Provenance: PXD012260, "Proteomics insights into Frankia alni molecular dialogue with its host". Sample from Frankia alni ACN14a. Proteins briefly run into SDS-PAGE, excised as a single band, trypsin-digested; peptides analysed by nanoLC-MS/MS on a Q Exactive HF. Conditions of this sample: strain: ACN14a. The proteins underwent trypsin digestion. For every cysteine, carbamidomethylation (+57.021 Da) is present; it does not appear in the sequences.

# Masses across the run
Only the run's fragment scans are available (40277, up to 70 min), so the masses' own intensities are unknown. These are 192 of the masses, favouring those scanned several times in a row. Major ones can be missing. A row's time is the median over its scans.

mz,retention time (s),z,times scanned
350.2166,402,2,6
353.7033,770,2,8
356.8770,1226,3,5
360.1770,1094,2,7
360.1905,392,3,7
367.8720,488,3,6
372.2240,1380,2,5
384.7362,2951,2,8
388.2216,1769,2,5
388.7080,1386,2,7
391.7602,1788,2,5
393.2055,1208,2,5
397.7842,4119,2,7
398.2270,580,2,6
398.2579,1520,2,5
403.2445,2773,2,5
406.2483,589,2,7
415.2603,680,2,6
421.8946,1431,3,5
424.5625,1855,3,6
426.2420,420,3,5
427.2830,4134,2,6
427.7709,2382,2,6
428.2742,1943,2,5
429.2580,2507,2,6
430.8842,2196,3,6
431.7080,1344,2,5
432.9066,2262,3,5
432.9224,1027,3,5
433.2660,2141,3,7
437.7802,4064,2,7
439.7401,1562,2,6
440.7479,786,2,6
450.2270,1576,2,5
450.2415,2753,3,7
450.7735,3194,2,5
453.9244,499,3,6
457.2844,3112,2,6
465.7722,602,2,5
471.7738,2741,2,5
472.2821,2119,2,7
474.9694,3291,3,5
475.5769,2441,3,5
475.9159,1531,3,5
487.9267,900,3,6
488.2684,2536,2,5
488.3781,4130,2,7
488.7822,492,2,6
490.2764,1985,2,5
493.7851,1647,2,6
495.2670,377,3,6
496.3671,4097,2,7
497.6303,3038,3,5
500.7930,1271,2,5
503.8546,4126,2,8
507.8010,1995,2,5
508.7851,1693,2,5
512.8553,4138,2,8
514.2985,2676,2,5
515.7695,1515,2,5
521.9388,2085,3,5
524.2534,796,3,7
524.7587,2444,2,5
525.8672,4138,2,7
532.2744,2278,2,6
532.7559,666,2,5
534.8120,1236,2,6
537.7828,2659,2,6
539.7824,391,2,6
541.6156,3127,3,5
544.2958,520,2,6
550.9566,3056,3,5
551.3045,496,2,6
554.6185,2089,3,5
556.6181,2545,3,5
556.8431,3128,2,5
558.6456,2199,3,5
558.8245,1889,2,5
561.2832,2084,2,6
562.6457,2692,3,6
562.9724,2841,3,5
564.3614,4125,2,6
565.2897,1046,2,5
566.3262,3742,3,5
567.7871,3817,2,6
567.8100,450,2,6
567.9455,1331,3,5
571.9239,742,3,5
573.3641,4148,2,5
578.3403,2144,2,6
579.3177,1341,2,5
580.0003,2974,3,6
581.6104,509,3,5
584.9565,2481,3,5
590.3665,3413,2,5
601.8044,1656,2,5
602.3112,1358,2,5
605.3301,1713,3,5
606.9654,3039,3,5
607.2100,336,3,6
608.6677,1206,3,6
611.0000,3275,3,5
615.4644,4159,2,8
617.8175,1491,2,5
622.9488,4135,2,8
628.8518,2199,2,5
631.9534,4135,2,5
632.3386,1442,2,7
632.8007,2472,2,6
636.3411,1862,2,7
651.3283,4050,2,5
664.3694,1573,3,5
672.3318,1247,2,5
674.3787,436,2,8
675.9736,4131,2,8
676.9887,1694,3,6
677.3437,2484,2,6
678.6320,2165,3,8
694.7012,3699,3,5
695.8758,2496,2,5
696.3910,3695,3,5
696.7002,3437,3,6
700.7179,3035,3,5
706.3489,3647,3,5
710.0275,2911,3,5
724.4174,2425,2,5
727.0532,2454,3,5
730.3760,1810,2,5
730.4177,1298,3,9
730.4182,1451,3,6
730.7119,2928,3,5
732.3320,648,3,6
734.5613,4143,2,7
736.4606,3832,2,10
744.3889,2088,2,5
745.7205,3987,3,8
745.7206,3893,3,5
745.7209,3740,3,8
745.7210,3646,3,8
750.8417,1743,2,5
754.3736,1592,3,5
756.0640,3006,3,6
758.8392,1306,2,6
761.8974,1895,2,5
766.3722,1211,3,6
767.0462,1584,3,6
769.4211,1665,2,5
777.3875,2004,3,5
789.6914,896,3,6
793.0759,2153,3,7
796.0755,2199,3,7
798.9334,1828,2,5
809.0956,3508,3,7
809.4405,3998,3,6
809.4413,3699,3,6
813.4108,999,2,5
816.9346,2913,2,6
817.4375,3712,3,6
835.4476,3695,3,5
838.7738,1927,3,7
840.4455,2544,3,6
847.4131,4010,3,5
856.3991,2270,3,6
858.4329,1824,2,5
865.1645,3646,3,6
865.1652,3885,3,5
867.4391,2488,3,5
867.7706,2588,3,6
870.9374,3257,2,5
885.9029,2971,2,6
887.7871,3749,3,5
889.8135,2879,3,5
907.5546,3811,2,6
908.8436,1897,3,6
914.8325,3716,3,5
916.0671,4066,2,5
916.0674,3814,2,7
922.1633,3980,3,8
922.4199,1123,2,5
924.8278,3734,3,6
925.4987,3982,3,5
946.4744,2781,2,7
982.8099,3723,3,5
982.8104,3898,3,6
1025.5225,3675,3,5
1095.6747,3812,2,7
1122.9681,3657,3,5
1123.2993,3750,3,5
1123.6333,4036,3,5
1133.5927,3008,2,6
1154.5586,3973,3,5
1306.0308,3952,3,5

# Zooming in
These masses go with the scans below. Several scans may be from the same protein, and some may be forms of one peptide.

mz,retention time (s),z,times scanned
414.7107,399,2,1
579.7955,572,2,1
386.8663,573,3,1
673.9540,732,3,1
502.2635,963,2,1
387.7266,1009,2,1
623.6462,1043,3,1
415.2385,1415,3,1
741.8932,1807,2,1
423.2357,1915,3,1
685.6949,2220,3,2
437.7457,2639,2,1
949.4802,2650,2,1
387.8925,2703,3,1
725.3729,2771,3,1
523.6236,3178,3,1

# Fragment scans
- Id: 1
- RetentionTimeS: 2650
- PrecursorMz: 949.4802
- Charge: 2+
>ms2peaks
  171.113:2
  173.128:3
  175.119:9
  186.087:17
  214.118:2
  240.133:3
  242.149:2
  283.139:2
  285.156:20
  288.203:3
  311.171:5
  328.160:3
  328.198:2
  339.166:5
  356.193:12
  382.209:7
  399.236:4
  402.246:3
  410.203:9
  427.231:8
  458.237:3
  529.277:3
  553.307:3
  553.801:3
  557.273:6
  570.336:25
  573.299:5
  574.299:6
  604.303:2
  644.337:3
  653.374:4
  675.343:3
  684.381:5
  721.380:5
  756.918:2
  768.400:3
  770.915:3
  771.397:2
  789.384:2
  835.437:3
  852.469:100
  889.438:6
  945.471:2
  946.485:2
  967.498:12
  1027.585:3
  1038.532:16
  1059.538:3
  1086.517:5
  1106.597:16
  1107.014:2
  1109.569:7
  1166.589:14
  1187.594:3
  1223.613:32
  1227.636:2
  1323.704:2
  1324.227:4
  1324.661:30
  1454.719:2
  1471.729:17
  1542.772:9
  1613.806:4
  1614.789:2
ID: ANVAAFTGGAADPANPANLR
Estimated confidence: 0.99
Runners-up: -
Source protein: Flavin-dependent oxidoreductase (FRAAL4742, Q0RGK4)
Annotation:
852.469,y8
1223.613,y13
1324.661,y14
570.336,y5
285.156,b3
186.087,b2
1471.729,y15
1038.532,y10
1166.589,y12
356.193,b4
967.498,y9
1542.772,y16
410.203,b5-NH3
175.119,y1
427.231,b5
1109.569,y11
557.273,b6-NH3
574.299,b6
339.166,b4-NH3
684.381,y6
1613.806,y17
399.236,a5
675.343,b7
835.437,y8-NH3
288.203,y2
402.246,y3
553.307,y5-NH3
283.139,int. PAN
171.113,int. VA
214.118,int. NV
242.149,int. VAA
328.198,a4
789.384,b9

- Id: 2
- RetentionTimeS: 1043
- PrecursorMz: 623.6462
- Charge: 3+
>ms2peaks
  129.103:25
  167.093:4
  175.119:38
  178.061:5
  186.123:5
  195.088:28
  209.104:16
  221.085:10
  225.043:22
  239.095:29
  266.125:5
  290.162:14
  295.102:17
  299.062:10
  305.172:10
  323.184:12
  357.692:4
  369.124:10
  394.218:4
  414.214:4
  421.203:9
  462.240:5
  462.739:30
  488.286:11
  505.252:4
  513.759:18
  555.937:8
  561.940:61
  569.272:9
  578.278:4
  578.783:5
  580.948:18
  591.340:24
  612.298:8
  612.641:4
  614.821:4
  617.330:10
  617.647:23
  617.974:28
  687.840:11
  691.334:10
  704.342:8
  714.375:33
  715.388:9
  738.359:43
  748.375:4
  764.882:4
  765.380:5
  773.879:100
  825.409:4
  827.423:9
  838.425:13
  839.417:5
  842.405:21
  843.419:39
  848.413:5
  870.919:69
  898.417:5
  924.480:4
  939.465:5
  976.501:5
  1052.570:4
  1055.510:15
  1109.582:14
ID: KGHATYRPDEPELAER
Estimated confidence: 0.99
Runners-up: -
Source protein: DUF2127 domain-containing protein (FRAAL5957, Q0RD90)
Annotation:
773.879,y13++
870.919,y15++
561.940,y14+++
738.359,y12++
843.419,y7
175.119,y1
714.375,y6
195.088,int. GH
617.974,precursor-NH3+++
617.647,precursor-H2O+++
842.405,y14++
513.759,b9++
580.948,y15+++
209.104,int. HA
1055.510,y9
323.184,b3
687.840,y11++
488.286,y4
305.172,b3-H2O
617.330,y5
691.334,b12++
569.272,b10-H2O++
186.123,b2
578.783,b10++ isotope
765.380,y13-H2O++ isotope
266.125,int. GHA
357.692,y6++
505.252,b9-NH3++
578.278,b10++
825.409,y7-H2O
764.882,y13-H2O++
394.218,b4
167.093,int. GH-CO

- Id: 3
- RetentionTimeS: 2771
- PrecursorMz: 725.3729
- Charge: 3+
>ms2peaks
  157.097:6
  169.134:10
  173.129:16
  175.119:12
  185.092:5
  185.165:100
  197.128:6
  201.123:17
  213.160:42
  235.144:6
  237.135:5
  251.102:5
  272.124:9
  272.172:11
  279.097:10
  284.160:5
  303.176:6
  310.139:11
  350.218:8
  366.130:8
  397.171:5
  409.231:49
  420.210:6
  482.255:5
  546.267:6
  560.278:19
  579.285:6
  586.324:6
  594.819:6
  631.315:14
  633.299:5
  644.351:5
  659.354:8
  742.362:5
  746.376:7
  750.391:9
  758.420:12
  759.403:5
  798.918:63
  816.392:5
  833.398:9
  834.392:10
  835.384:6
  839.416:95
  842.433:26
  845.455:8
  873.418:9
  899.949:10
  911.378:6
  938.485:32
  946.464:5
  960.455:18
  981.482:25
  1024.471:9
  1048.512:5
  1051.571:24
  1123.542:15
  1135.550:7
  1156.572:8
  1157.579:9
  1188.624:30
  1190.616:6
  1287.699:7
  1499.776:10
ID: IVYDSPPDVHLVPAFDHPR
Estimated confidence: 0.99
Runners-up: -
Source protein: Nucleotidyltransferase (FRAAL6649, Q0RBB4)
Annotation:
185.165,a2
839.416,y7
798.918,y14++
409.231,y3
213.160,b2
938.485,y8
1188.624,y10
842.433,y15++
981.482,y17++
1051.571,y9
1123.542,b10
175.119,y1
310.139,int. PPD
272.172,y2
279.097,int. YD
1499.776,y13
899.949,y16++
169.134,int. VP-CO
750.391,y13++
659.354,int. PPDVHL
366.130,int. YDS
350.218,int. VHL
1287.699,y11
157.097,int. SP-CO
420.210,y7++
546.267,int. PPDVH
197.128,int. VP
594.819,y10++
185.092,int. SP
397.171,int. DSPP
742.362,y6
251.102,int. YD-CO
644.351,y11++
237.135,int. VH
Looks chimeric with: AAEVGVGFVDAPVSGGQAGAEAGR, charge 3, m/z 724.69; its peaks: b3 272.124, y3 303.176, y6 560.278, y7 631.315, y9 816.392, y10 873.418, y11 960.455, y13 1156.572

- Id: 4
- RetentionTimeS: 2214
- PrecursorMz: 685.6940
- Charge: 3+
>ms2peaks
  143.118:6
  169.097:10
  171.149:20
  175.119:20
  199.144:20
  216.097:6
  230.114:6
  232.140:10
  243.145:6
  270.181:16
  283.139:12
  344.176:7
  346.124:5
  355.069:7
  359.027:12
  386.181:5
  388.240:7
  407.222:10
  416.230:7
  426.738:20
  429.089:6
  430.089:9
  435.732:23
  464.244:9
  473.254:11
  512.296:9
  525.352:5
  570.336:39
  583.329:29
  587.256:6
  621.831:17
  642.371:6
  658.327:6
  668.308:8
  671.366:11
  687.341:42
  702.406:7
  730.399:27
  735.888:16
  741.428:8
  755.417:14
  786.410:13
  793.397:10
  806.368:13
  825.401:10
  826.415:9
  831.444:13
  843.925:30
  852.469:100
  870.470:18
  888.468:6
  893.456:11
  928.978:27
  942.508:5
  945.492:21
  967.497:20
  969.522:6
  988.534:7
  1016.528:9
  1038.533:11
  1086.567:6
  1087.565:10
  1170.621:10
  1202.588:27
ID: RANVAAFTGGAADPANPANLR at M+1
Estimated confidence: 0.99
Runners-up: -
Source protein: Flavin-dependent oxidoreductase (FRAAL4742, Q0RGK4)
Annotation:
852.469,y8
570.336,y5
583.329,b6
730.399,b7
1202.588,b13
435.732,b9-H2O++
945.492,b10
967.497,y9
426.738,y8++
175.119,y1
755.417,y7
831.444,b8
283.139,int. PAN
1038.533,y10
473.254,b10++
169.097,int. PA
1087.565,b12
407.222,b8-H2O++
1016.528,b11
512.296,b5
464.244,b10-H2O++
988.534,a11
416.230,b8++
702.406,a7
888.468,b9
216.097,int. TGG

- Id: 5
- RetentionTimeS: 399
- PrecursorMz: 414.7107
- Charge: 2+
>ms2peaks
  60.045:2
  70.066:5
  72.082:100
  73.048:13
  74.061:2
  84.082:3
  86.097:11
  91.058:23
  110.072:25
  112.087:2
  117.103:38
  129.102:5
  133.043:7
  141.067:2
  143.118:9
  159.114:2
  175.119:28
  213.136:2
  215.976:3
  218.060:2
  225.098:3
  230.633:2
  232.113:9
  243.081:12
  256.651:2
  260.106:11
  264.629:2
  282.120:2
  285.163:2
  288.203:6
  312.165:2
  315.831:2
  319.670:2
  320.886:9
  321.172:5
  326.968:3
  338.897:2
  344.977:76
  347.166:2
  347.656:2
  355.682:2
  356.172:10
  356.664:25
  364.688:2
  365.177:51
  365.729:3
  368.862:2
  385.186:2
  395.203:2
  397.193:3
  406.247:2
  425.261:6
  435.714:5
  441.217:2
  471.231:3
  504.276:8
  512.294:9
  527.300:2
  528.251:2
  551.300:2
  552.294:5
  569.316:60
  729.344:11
ID: VCGSHLR
Estimated confidence: 0.99
Runners-up: -
Source protein: Nucleotidyltransferase (FRAAL6649, Q0RBB4)
Annotation:
72.082,Imm-V
569.316,y5
365.177,y6++
175.119,y1
110.072,Imm-H
356.664,y6-NH3++
86.097,Imm-L/I
260.106,b2
729.344,y6
356.172,y6-H2O++
512.294,y4
232.113,a2
133.043,Imm-C(cam)
288.203,y2
425.261,y3
552.294,y5-NH3
225.098,int. SH
112.087,Imm-R-NH3
218.060,int. CG
282.120,int. GSH
60.045,Imm-S
285.163,y5++
551.300,y5-H2O
395.203,int. GSHL
256.651,y4++

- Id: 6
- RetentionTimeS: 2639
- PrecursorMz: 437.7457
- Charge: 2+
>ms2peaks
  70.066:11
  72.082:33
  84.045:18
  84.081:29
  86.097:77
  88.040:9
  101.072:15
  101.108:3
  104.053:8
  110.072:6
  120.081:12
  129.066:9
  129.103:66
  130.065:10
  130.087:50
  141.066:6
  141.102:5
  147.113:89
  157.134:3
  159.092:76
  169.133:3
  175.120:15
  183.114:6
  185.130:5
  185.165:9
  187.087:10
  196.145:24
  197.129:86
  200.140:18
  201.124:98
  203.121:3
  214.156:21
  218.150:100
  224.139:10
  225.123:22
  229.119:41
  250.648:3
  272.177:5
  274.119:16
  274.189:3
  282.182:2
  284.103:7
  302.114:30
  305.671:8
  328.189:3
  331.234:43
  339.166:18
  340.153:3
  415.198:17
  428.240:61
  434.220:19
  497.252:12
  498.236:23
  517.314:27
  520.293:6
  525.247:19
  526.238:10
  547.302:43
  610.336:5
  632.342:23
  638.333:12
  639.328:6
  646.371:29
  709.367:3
ID: QLDWLAK at M+1
Estimated confidence: 0.90
Runners-up: -
Annotation:
218.150,y2
201.124,y2-NH3
147.113,y1
86.097,Imm-L/I
159.092,Imm-W
129.103,y1-H2O
428.240,precursor-H2O++
130.087,y1-NH3
331.234,y3
302.114,int. DW
84.081,Imm-K-NH3
517.314,y4
632.342,y5
225.123,b2-NH3
214.156,a2
525.247,b4-H2O
339.166,b3-H2O
200.140,y2-H2O
84.045,Imm-Q-NH3
415.198,int. LDW
274.119,int. DW-CO
101.072,a1
638.333,b5-H2O
224.139,b2-H2O
88.040,Imm-D
185.130,int. LA
101.108,Imm-K
157.134,int. LA-CO
340.153,b3-NH3
709.367,b6-H2O
250.648,y4-NH3++
Looks chimeric with: DLVLCVR, charge 2, m/z 437.74; its peaks: y1 175.120, b2 229.119, y2 274.189, b3 328.189, y3 434.220, y4 547.302, y5 646.371

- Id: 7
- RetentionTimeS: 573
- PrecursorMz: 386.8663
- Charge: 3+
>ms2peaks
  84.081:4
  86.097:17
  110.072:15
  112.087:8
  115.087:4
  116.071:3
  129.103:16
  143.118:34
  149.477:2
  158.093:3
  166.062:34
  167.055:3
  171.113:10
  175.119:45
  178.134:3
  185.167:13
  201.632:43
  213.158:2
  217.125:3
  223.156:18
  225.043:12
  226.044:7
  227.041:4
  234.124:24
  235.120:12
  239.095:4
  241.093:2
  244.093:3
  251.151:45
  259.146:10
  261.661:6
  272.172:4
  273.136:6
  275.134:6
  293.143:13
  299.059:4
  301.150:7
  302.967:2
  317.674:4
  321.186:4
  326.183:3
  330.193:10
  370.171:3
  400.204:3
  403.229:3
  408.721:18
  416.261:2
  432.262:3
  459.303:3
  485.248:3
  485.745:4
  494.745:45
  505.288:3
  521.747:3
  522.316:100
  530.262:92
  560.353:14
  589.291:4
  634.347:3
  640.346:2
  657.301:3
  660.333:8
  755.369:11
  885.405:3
ID: VAGDRAGEVER
Estimated confidence: 0.99
Runners-up: -
Source protein: Flavin-dependent oxidoreductase (FRAAL4742, Q0RGK4)
Annotation:
530.262,y10++
494.745,y9++
175.119,y1
143.118,a2
408.721,y7++
171.113,b2
112.087,Imm-R-NH3
660.333,y6
589.291,y5
158.093,y1-NH3
244.093,int. AGD
521.747,y10-NH3++
370.171,b8-NH3++
403.229,y3
400.204,y7-NH3++

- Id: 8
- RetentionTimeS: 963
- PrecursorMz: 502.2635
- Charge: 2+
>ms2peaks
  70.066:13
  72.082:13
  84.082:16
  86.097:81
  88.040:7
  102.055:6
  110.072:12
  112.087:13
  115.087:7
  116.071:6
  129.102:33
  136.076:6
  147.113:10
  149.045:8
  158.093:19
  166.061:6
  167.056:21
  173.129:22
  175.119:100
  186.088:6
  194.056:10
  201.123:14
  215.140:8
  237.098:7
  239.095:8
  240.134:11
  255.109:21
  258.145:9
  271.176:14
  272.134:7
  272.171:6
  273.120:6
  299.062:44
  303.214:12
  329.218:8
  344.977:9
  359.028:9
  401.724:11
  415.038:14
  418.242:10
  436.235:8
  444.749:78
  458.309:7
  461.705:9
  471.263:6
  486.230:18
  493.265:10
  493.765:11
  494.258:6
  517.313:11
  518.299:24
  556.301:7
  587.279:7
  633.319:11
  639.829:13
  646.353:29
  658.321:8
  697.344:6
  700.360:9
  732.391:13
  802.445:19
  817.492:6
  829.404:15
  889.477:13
ID: DRVDTLER
Estimated confidence: 0.99
Runners-up: -
Source protein: Flavin-dependent oxidoreductase (FRAAL4742, Q0RGK4)
Annotation:
175.119,y1
86.097,Imm-L/I
444.749,y7++
518.299,y4
255.109,b2-NH3
158.093,y1-NH3
486.230,b4
829.404,b7
112.087,Imm-R-NH3
72.082,Imm-V
732.391,y6
633.319,y5
700.360,b6
215.140,int. TL
436.235,y7-NH3++
88.040,a1
272.134,b2
587.279,b5
102.055,Imm-E
Looks chimeric with: LSGVEVDRK, charge 2, m/z 501.78; its peaks: y1 147.113, b2 201.123, b3 258.145, y2 303.214, y3 418.242, y5 646.353, y7 802.445, y8 889.477

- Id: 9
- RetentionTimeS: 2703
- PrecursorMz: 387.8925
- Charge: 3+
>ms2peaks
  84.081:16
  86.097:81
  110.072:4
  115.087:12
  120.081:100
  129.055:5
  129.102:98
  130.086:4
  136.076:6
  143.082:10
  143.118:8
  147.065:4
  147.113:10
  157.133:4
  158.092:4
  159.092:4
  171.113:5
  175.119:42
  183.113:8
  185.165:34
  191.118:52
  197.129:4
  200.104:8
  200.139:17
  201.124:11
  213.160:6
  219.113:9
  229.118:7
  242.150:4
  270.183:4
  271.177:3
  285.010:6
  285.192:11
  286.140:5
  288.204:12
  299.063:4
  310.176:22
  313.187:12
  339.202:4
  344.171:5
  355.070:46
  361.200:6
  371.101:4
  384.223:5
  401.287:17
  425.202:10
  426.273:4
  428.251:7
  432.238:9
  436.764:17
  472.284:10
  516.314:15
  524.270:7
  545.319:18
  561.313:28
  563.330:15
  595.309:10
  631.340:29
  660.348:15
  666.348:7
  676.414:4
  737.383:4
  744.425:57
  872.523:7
ID: AFAKLDDLIR
Estimated confidence: 0.99
Runners-up: -
Source protein: Nucleotidyltransferase (FRAAL6649, Q0RBB4)
Annotation:
120.081,Imm-F
86.097,Imm-L/I
744.425,y6
191.118,a2
175.119,y1
631.340,y5
401.287,y3
200.139,int. AK
436.764,y7++
84.081,Imm-K-NH3
516.314,y4
288.204,y2
201.124,int. LD-CO
472.284,y8++
219.113,b2
229.118,int. LD
428.251,y7-NH3++
872.523,y7
158.092,y1-NH3
271.177,y2-NH3

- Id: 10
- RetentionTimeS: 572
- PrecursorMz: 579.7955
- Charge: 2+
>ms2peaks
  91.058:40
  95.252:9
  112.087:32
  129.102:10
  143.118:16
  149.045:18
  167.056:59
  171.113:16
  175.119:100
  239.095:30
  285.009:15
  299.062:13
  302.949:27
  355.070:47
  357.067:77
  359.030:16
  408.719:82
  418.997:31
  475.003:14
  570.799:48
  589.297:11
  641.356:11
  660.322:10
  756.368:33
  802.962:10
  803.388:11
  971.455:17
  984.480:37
The same neutral mass as scan 7, at another charge and at about the same time. Shared peaks include that scan's b2, y1, y5, y6 and y7++.
ID: VAGDRAGEVER
Estimated confidence: 0.99
Runners-up: -
Source protein: Flavin-dependent oxidoreductase (FRAAL4742, Q0RGK4)
Annotation:
175.119,y1
408.719,y7++
570.799,precursor-H2O++
984.480,b10
756.368,b8
112.087,Imm-R-NH3
971.455,y9-NH3
143.118,a2
171.113,b2
589.297,y5
660.322,y6

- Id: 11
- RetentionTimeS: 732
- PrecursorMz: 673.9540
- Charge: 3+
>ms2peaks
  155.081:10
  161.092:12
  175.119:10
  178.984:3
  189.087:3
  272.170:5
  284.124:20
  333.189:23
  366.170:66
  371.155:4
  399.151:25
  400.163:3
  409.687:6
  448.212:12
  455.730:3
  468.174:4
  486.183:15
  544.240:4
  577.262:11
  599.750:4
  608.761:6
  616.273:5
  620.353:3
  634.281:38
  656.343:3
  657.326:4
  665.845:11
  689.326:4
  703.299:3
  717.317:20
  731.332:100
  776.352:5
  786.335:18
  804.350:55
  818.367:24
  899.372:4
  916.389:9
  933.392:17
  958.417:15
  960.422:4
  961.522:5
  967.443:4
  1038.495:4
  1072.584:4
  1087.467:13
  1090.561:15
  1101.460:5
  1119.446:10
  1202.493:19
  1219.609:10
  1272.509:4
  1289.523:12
ID: TSGDRAESPGEDSPGEDSAR
Estimated confidence: 0.99
Runners-up: -
Source protein: DUF2127 domain-containing protein (FRAAL5957, Q0RD90)
Annotation:
731.332,y7
366.170,y7++
804.350,b8
634.281,y6
399.151,int. PGED
818.367,y8
333.189,y3
717.317,b7
284.124,int. PGE
1202.493,b12
786.335,b8-H2O
933.392,y9
486.183,int. PGEDS
958.417,b10
1087.467,b11
1289.523,b13
448.212,y4
161.092,a2
577.262,y5
155.081,int. PG
1119.446,y11
175.119,y1
916.389,y18++
409.687,y8++
608.761,y12++
776.352,a8
616.273,y6-H2O
544.240,b11++
689.326,a7
371.155,int. ESPG
1272.509,b13-NH3
599.750,y12-H2O++
189.087,b2
Looks chimeric with: KEEGGNLGYKPR, charge 2, m/z 674.35; its peaks: y2 272.170, y5 620.353, y9 961.522, y10 1090.561, y11 1219.609

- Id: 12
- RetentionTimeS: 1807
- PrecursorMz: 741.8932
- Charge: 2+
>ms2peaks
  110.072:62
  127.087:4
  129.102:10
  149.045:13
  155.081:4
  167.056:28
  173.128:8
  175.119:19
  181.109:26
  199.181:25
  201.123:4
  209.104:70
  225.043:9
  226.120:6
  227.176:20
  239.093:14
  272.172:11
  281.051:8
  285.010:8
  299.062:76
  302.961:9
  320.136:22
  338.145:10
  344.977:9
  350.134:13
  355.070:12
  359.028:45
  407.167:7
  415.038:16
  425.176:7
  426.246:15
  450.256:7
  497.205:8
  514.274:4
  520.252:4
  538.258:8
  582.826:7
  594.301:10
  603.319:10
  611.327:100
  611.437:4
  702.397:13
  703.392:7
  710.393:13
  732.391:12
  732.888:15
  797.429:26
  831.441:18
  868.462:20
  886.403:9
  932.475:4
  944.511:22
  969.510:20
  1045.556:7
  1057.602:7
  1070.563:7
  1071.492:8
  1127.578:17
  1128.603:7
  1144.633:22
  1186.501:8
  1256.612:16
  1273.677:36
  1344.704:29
ID: HAESLLEVQQATR at M+1
Estimated confidence: 0.99
Runners-up: -
Source protein: DUF2127 domain-containing protein (FRAAL5957, Q0RD90)
Annotation:
209.104,b2
110.072,Imm-H
1273.677,y11
1344.704,y12
181.109,a2
944.511,y8
320.136,b3-H2O
1144.633,y10
175.119,y1
831.441,y7
732.888,precursor-NH3++
702.397,y6
732.391,precursor-H2O++
338.145,b3
603.319,y5
538.258,b5
1057.602,y9
407.167,b4-H2O
425.176,b4
520.252,b5-H2O

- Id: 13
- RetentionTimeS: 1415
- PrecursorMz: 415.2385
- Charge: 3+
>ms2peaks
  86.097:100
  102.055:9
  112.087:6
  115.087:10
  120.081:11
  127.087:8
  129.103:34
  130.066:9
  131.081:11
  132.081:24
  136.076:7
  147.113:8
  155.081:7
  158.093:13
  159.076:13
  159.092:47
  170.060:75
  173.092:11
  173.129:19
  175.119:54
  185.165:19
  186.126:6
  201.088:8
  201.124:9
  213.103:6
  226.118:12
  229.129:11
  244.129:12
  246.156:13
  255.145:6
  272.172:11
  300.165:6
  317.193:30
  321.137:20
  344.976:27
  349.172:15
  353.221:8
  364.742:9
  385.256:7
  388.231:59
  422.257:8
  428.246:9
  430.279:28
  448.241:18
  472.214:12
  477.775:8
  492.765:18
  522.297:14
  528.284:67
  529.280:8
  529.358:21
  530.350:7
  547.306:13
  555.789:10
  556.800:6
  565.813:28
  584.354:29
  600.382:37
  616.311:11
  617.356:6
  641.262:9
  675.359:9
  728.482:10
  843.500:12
ID: LSAEDKAVIAAR
Estimated confidence: 0.99
Runners-up: -
Source protein: Nucleotidyltransferase (FRAAL6649, Q0RBB4)
Annotation:
86.097,Imm-L/I
175.119,y1
600.382,y6
317.193,y3
565.813,y11++
430.279,y4
173.129,a2
522.297,y10++
246.156,y2
158.093,y1-NH3
843.500,y8
229.129,y2-NH3
728.482,y7
364.742,y7++
201.124,b2
102.055,Imm-E
477.775,y9-H2O++
422.257,y8++
300.165,y3-NH3
112.087,Imm-R-NH3

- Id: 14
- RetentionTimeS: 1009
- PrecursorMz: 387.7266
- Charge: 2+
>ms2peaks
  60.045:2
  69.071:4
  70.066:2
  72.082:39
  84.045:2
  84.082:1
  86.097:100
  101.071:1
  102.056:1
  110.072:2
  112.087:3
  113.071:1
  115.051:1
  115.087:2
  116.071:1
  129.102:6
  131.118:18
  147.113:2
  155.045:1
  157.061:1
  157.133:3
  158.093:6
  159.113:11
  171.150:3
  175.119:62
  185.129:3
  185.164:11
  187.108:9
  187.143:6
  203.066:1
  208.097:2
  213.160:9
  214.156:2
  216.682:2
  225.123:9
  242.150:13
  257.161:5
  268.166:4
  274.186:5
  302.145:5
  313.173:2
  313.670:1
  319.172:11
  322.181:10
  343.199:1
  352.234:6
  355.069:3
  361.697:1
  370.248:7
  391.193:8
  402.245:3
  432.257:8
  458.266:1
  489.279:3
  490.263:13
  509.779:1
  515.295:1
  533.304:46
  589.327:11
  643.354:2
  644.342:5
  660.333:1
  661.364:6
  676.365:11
ID: IQTIGSR
Estimated confidence: 0.99
Runners-up: -
Source protein: Nucleotidyltransferase (FRAAL6649, Q0RBB4)
Annotation:
86.097,Imm-L/I
175.119,y1
533.304,y5
242.150,b2
319.172,y3
322.181,y6-H2O++
225.123,b2-NH3
432.257,y4
158.093,y1-NH3
661.364,y6
644.342,y6-NH3
302.145,y3-NH3
112.087,Imm-R-NH3
84.045,Imm-Q-NH3
214.156,a2
643.354,y6-H2O
60.045,Imm-S
101.071,Imm-Q
515.295,y5-H2O
343.199,b3

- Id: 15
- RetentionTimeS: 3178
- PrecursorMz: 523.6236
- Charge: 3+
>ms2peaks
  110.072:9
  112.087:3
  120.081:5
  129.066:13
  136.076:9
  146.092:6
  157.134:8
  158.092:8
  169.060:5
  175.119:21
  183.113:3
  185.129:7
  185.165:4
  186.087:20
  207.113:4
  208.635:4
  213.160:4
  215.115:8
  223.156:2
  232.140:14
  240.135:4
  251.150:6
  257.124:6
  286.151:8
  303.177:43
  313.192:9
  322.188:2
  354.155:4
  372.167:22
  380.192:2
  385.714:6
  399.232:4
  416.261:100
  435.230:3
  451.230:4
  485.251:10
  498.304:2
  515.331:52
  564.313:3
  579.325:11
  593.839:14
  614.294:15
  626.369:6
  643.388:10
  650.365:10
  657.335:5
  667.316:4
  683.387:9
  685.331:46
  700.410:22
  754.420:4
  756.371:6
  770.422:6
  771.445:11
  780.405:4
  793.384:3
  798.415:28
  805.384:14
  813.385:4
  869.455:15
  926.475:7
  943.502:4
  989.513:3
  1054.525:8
ID: SFHIEALAGQVLAGR
Estimated confidence: 0.99
Runners-up: -
Source protein: Nucleotidyltransferase (FRAAL6649, Q0RBB4)
Annotation:
416.261,y4
515.331,y5
685.331,b6
303.177,y3
798.415,b7
372.167,b3
700.410,y7
175.119,y1
186.087,int. GQ
614.294,b5
869.455,b8
232.140,y2
129.066,int. AG
771.445,y8
485.251,b4
643.388,y6
683.387,y7-NH3
110.072,Imm-H
158.092,y1-NH3
215.115,y2-NH3
157.134,int. AL-CO
1054.525,b10
286.151,y3-NH3
185.129,int. AL
926.475,b9
251.150,int. HI
257.124,int. AGQ
770.422,a7
120.081,Imm-F
657.335,a6
399.232,y4-NH3
185.165,int. VL-CO
213.160,int. VL
667.316,b6-H2O
354.155,b3-H2O
754.420,y8-NH3
780.405,b7-H2O
208.635,y4++
451.230,int. HIEA
207.113,a2
435.230,b8++
112.087,Imm-R-NH3
223.156,int. HI-CO
498.304,y5-NH3
380.192,int. HIE

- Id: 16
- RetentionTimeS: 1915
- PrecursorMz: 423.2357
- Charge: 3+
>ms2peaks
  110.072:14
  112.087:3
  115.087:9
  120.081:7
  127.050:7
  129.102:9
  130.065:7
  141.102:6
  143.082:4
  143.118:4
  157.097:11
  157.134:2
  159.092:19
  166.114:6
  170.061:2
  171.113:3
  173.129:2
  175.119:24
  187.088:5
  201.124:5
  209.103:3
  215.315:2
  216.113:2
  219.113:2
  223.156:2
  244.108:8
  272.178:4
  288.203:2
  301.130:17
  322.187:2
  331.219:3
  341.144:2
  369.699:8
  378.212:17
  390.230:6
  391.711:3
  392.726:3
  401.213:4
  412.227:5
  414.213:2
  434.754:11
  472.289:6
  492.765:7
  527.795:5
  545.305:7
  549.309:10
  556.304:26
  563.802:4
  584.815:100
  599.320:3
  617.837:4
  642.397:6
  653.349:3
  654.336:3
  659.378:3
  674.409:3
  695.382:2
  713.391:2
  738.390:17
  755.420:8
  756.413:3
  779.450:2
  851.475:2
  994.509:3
ID: VGGWLPTRPER
Estimated confidence: 0.99
Runners-up: -
Source protein: Nucleotidyltransferase (FRAAL6649, Q0RBB4)
Annotation:
584.815,y10++
556.304,y9++
175.119,y1
159.092,Imm-W
378.212,y6++
738.390,y6-NH3
301.130,int. GGW
157.097,b2
434.754,y7++
129.102,a2
369.699,y6-NH3++
755.420,y6
244.108,int. GW
527.795,y8++
401.213,y3
112.087,Imm-R-NH3
851.475,y7-NH3
216.113,int. GW-CO
414.213,int. GGWL

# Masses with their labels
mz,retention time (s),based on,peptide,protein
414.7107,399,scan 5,VCGSHLR,Nucleotidyltransferase (Q0RBB4)
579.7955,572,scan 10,VAGDRAGEVER,Flavin-dependent oxidoreductase (Q0RGK4)
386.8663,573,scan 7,VAGDRAGEVER,Flavin-dependent oxidoreductase (Q0RGK4)
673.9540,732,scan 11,TSGDRAESPGEDSPGEDSAR,DUF2127 domain-containing protein (Q0RD90)
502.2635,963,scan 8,DRVDTLER,Flavin-dependent oxidoreductase (Q0RGK4)
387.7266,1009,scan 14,IQTIGSR,Nucleotidyltransferase (Q0RBB4)
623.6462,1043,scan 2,KGHATYRPDEPELAER,DUF2127 domain-containing protein (Q0RD90)
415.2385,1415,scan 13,LSAEDKAVIAAR,Nucleotidyltransferase (Q0RBB4)
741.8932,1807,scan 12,HAESLLEVQQATR at M+1,DUF2127 domain-containing protein (Q0RD90)
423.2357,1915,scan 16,VGGWLPTRPER,Nucleotidyltransferase (Q0RBB4)
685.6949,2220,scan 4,RANVAAFTGGAADPANPANLR at M+1,Flavin-dependent oxidoreductase (Q0RGK4)
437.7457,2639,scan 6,QLDWLAK at M+1,-
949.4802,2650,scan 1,ANVAAFTGGAADPANPANLR,Flavin-dependent oxidoreductase (Q0RGK4)
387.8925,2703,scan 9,AFAKLDDLIR,Nucleotidyltransferase (Q0RBB4)
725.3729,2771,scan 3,IVYDSPPDVHLVPAFDHPR,Nucleotidyltransferase (Q0RBB4)
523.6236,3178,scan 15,SFHIEALAGQVLAGR,Nucleotidyltransferase (Q0RBB4)

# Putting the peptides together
- Scans 1, 4, 7, 8 and 10: 4 peptides of Flavin-dependent oxidoreductase (FRAAL4742, Q0RGK4). These scans cover residues 106-113, 154-174 and 191-201 of its 283 residues.
- Scans 2, 11 and 12: 3 peptides of DUF2127 domain-containing protein (FRAAL5957, Q0RD90). These scans cover residues 26-41, 252-264 and 269-288 of its 299 residues.
- Scans 3, 5, 9, 13, 14, 15 and 16: 7 peptides of Nucleotidyltransferase (FRAAL6649, Q0RBB4). These scans cover residues 76-97, 174-180, 186-204, 213-223 and 248-269 of its 355 residues.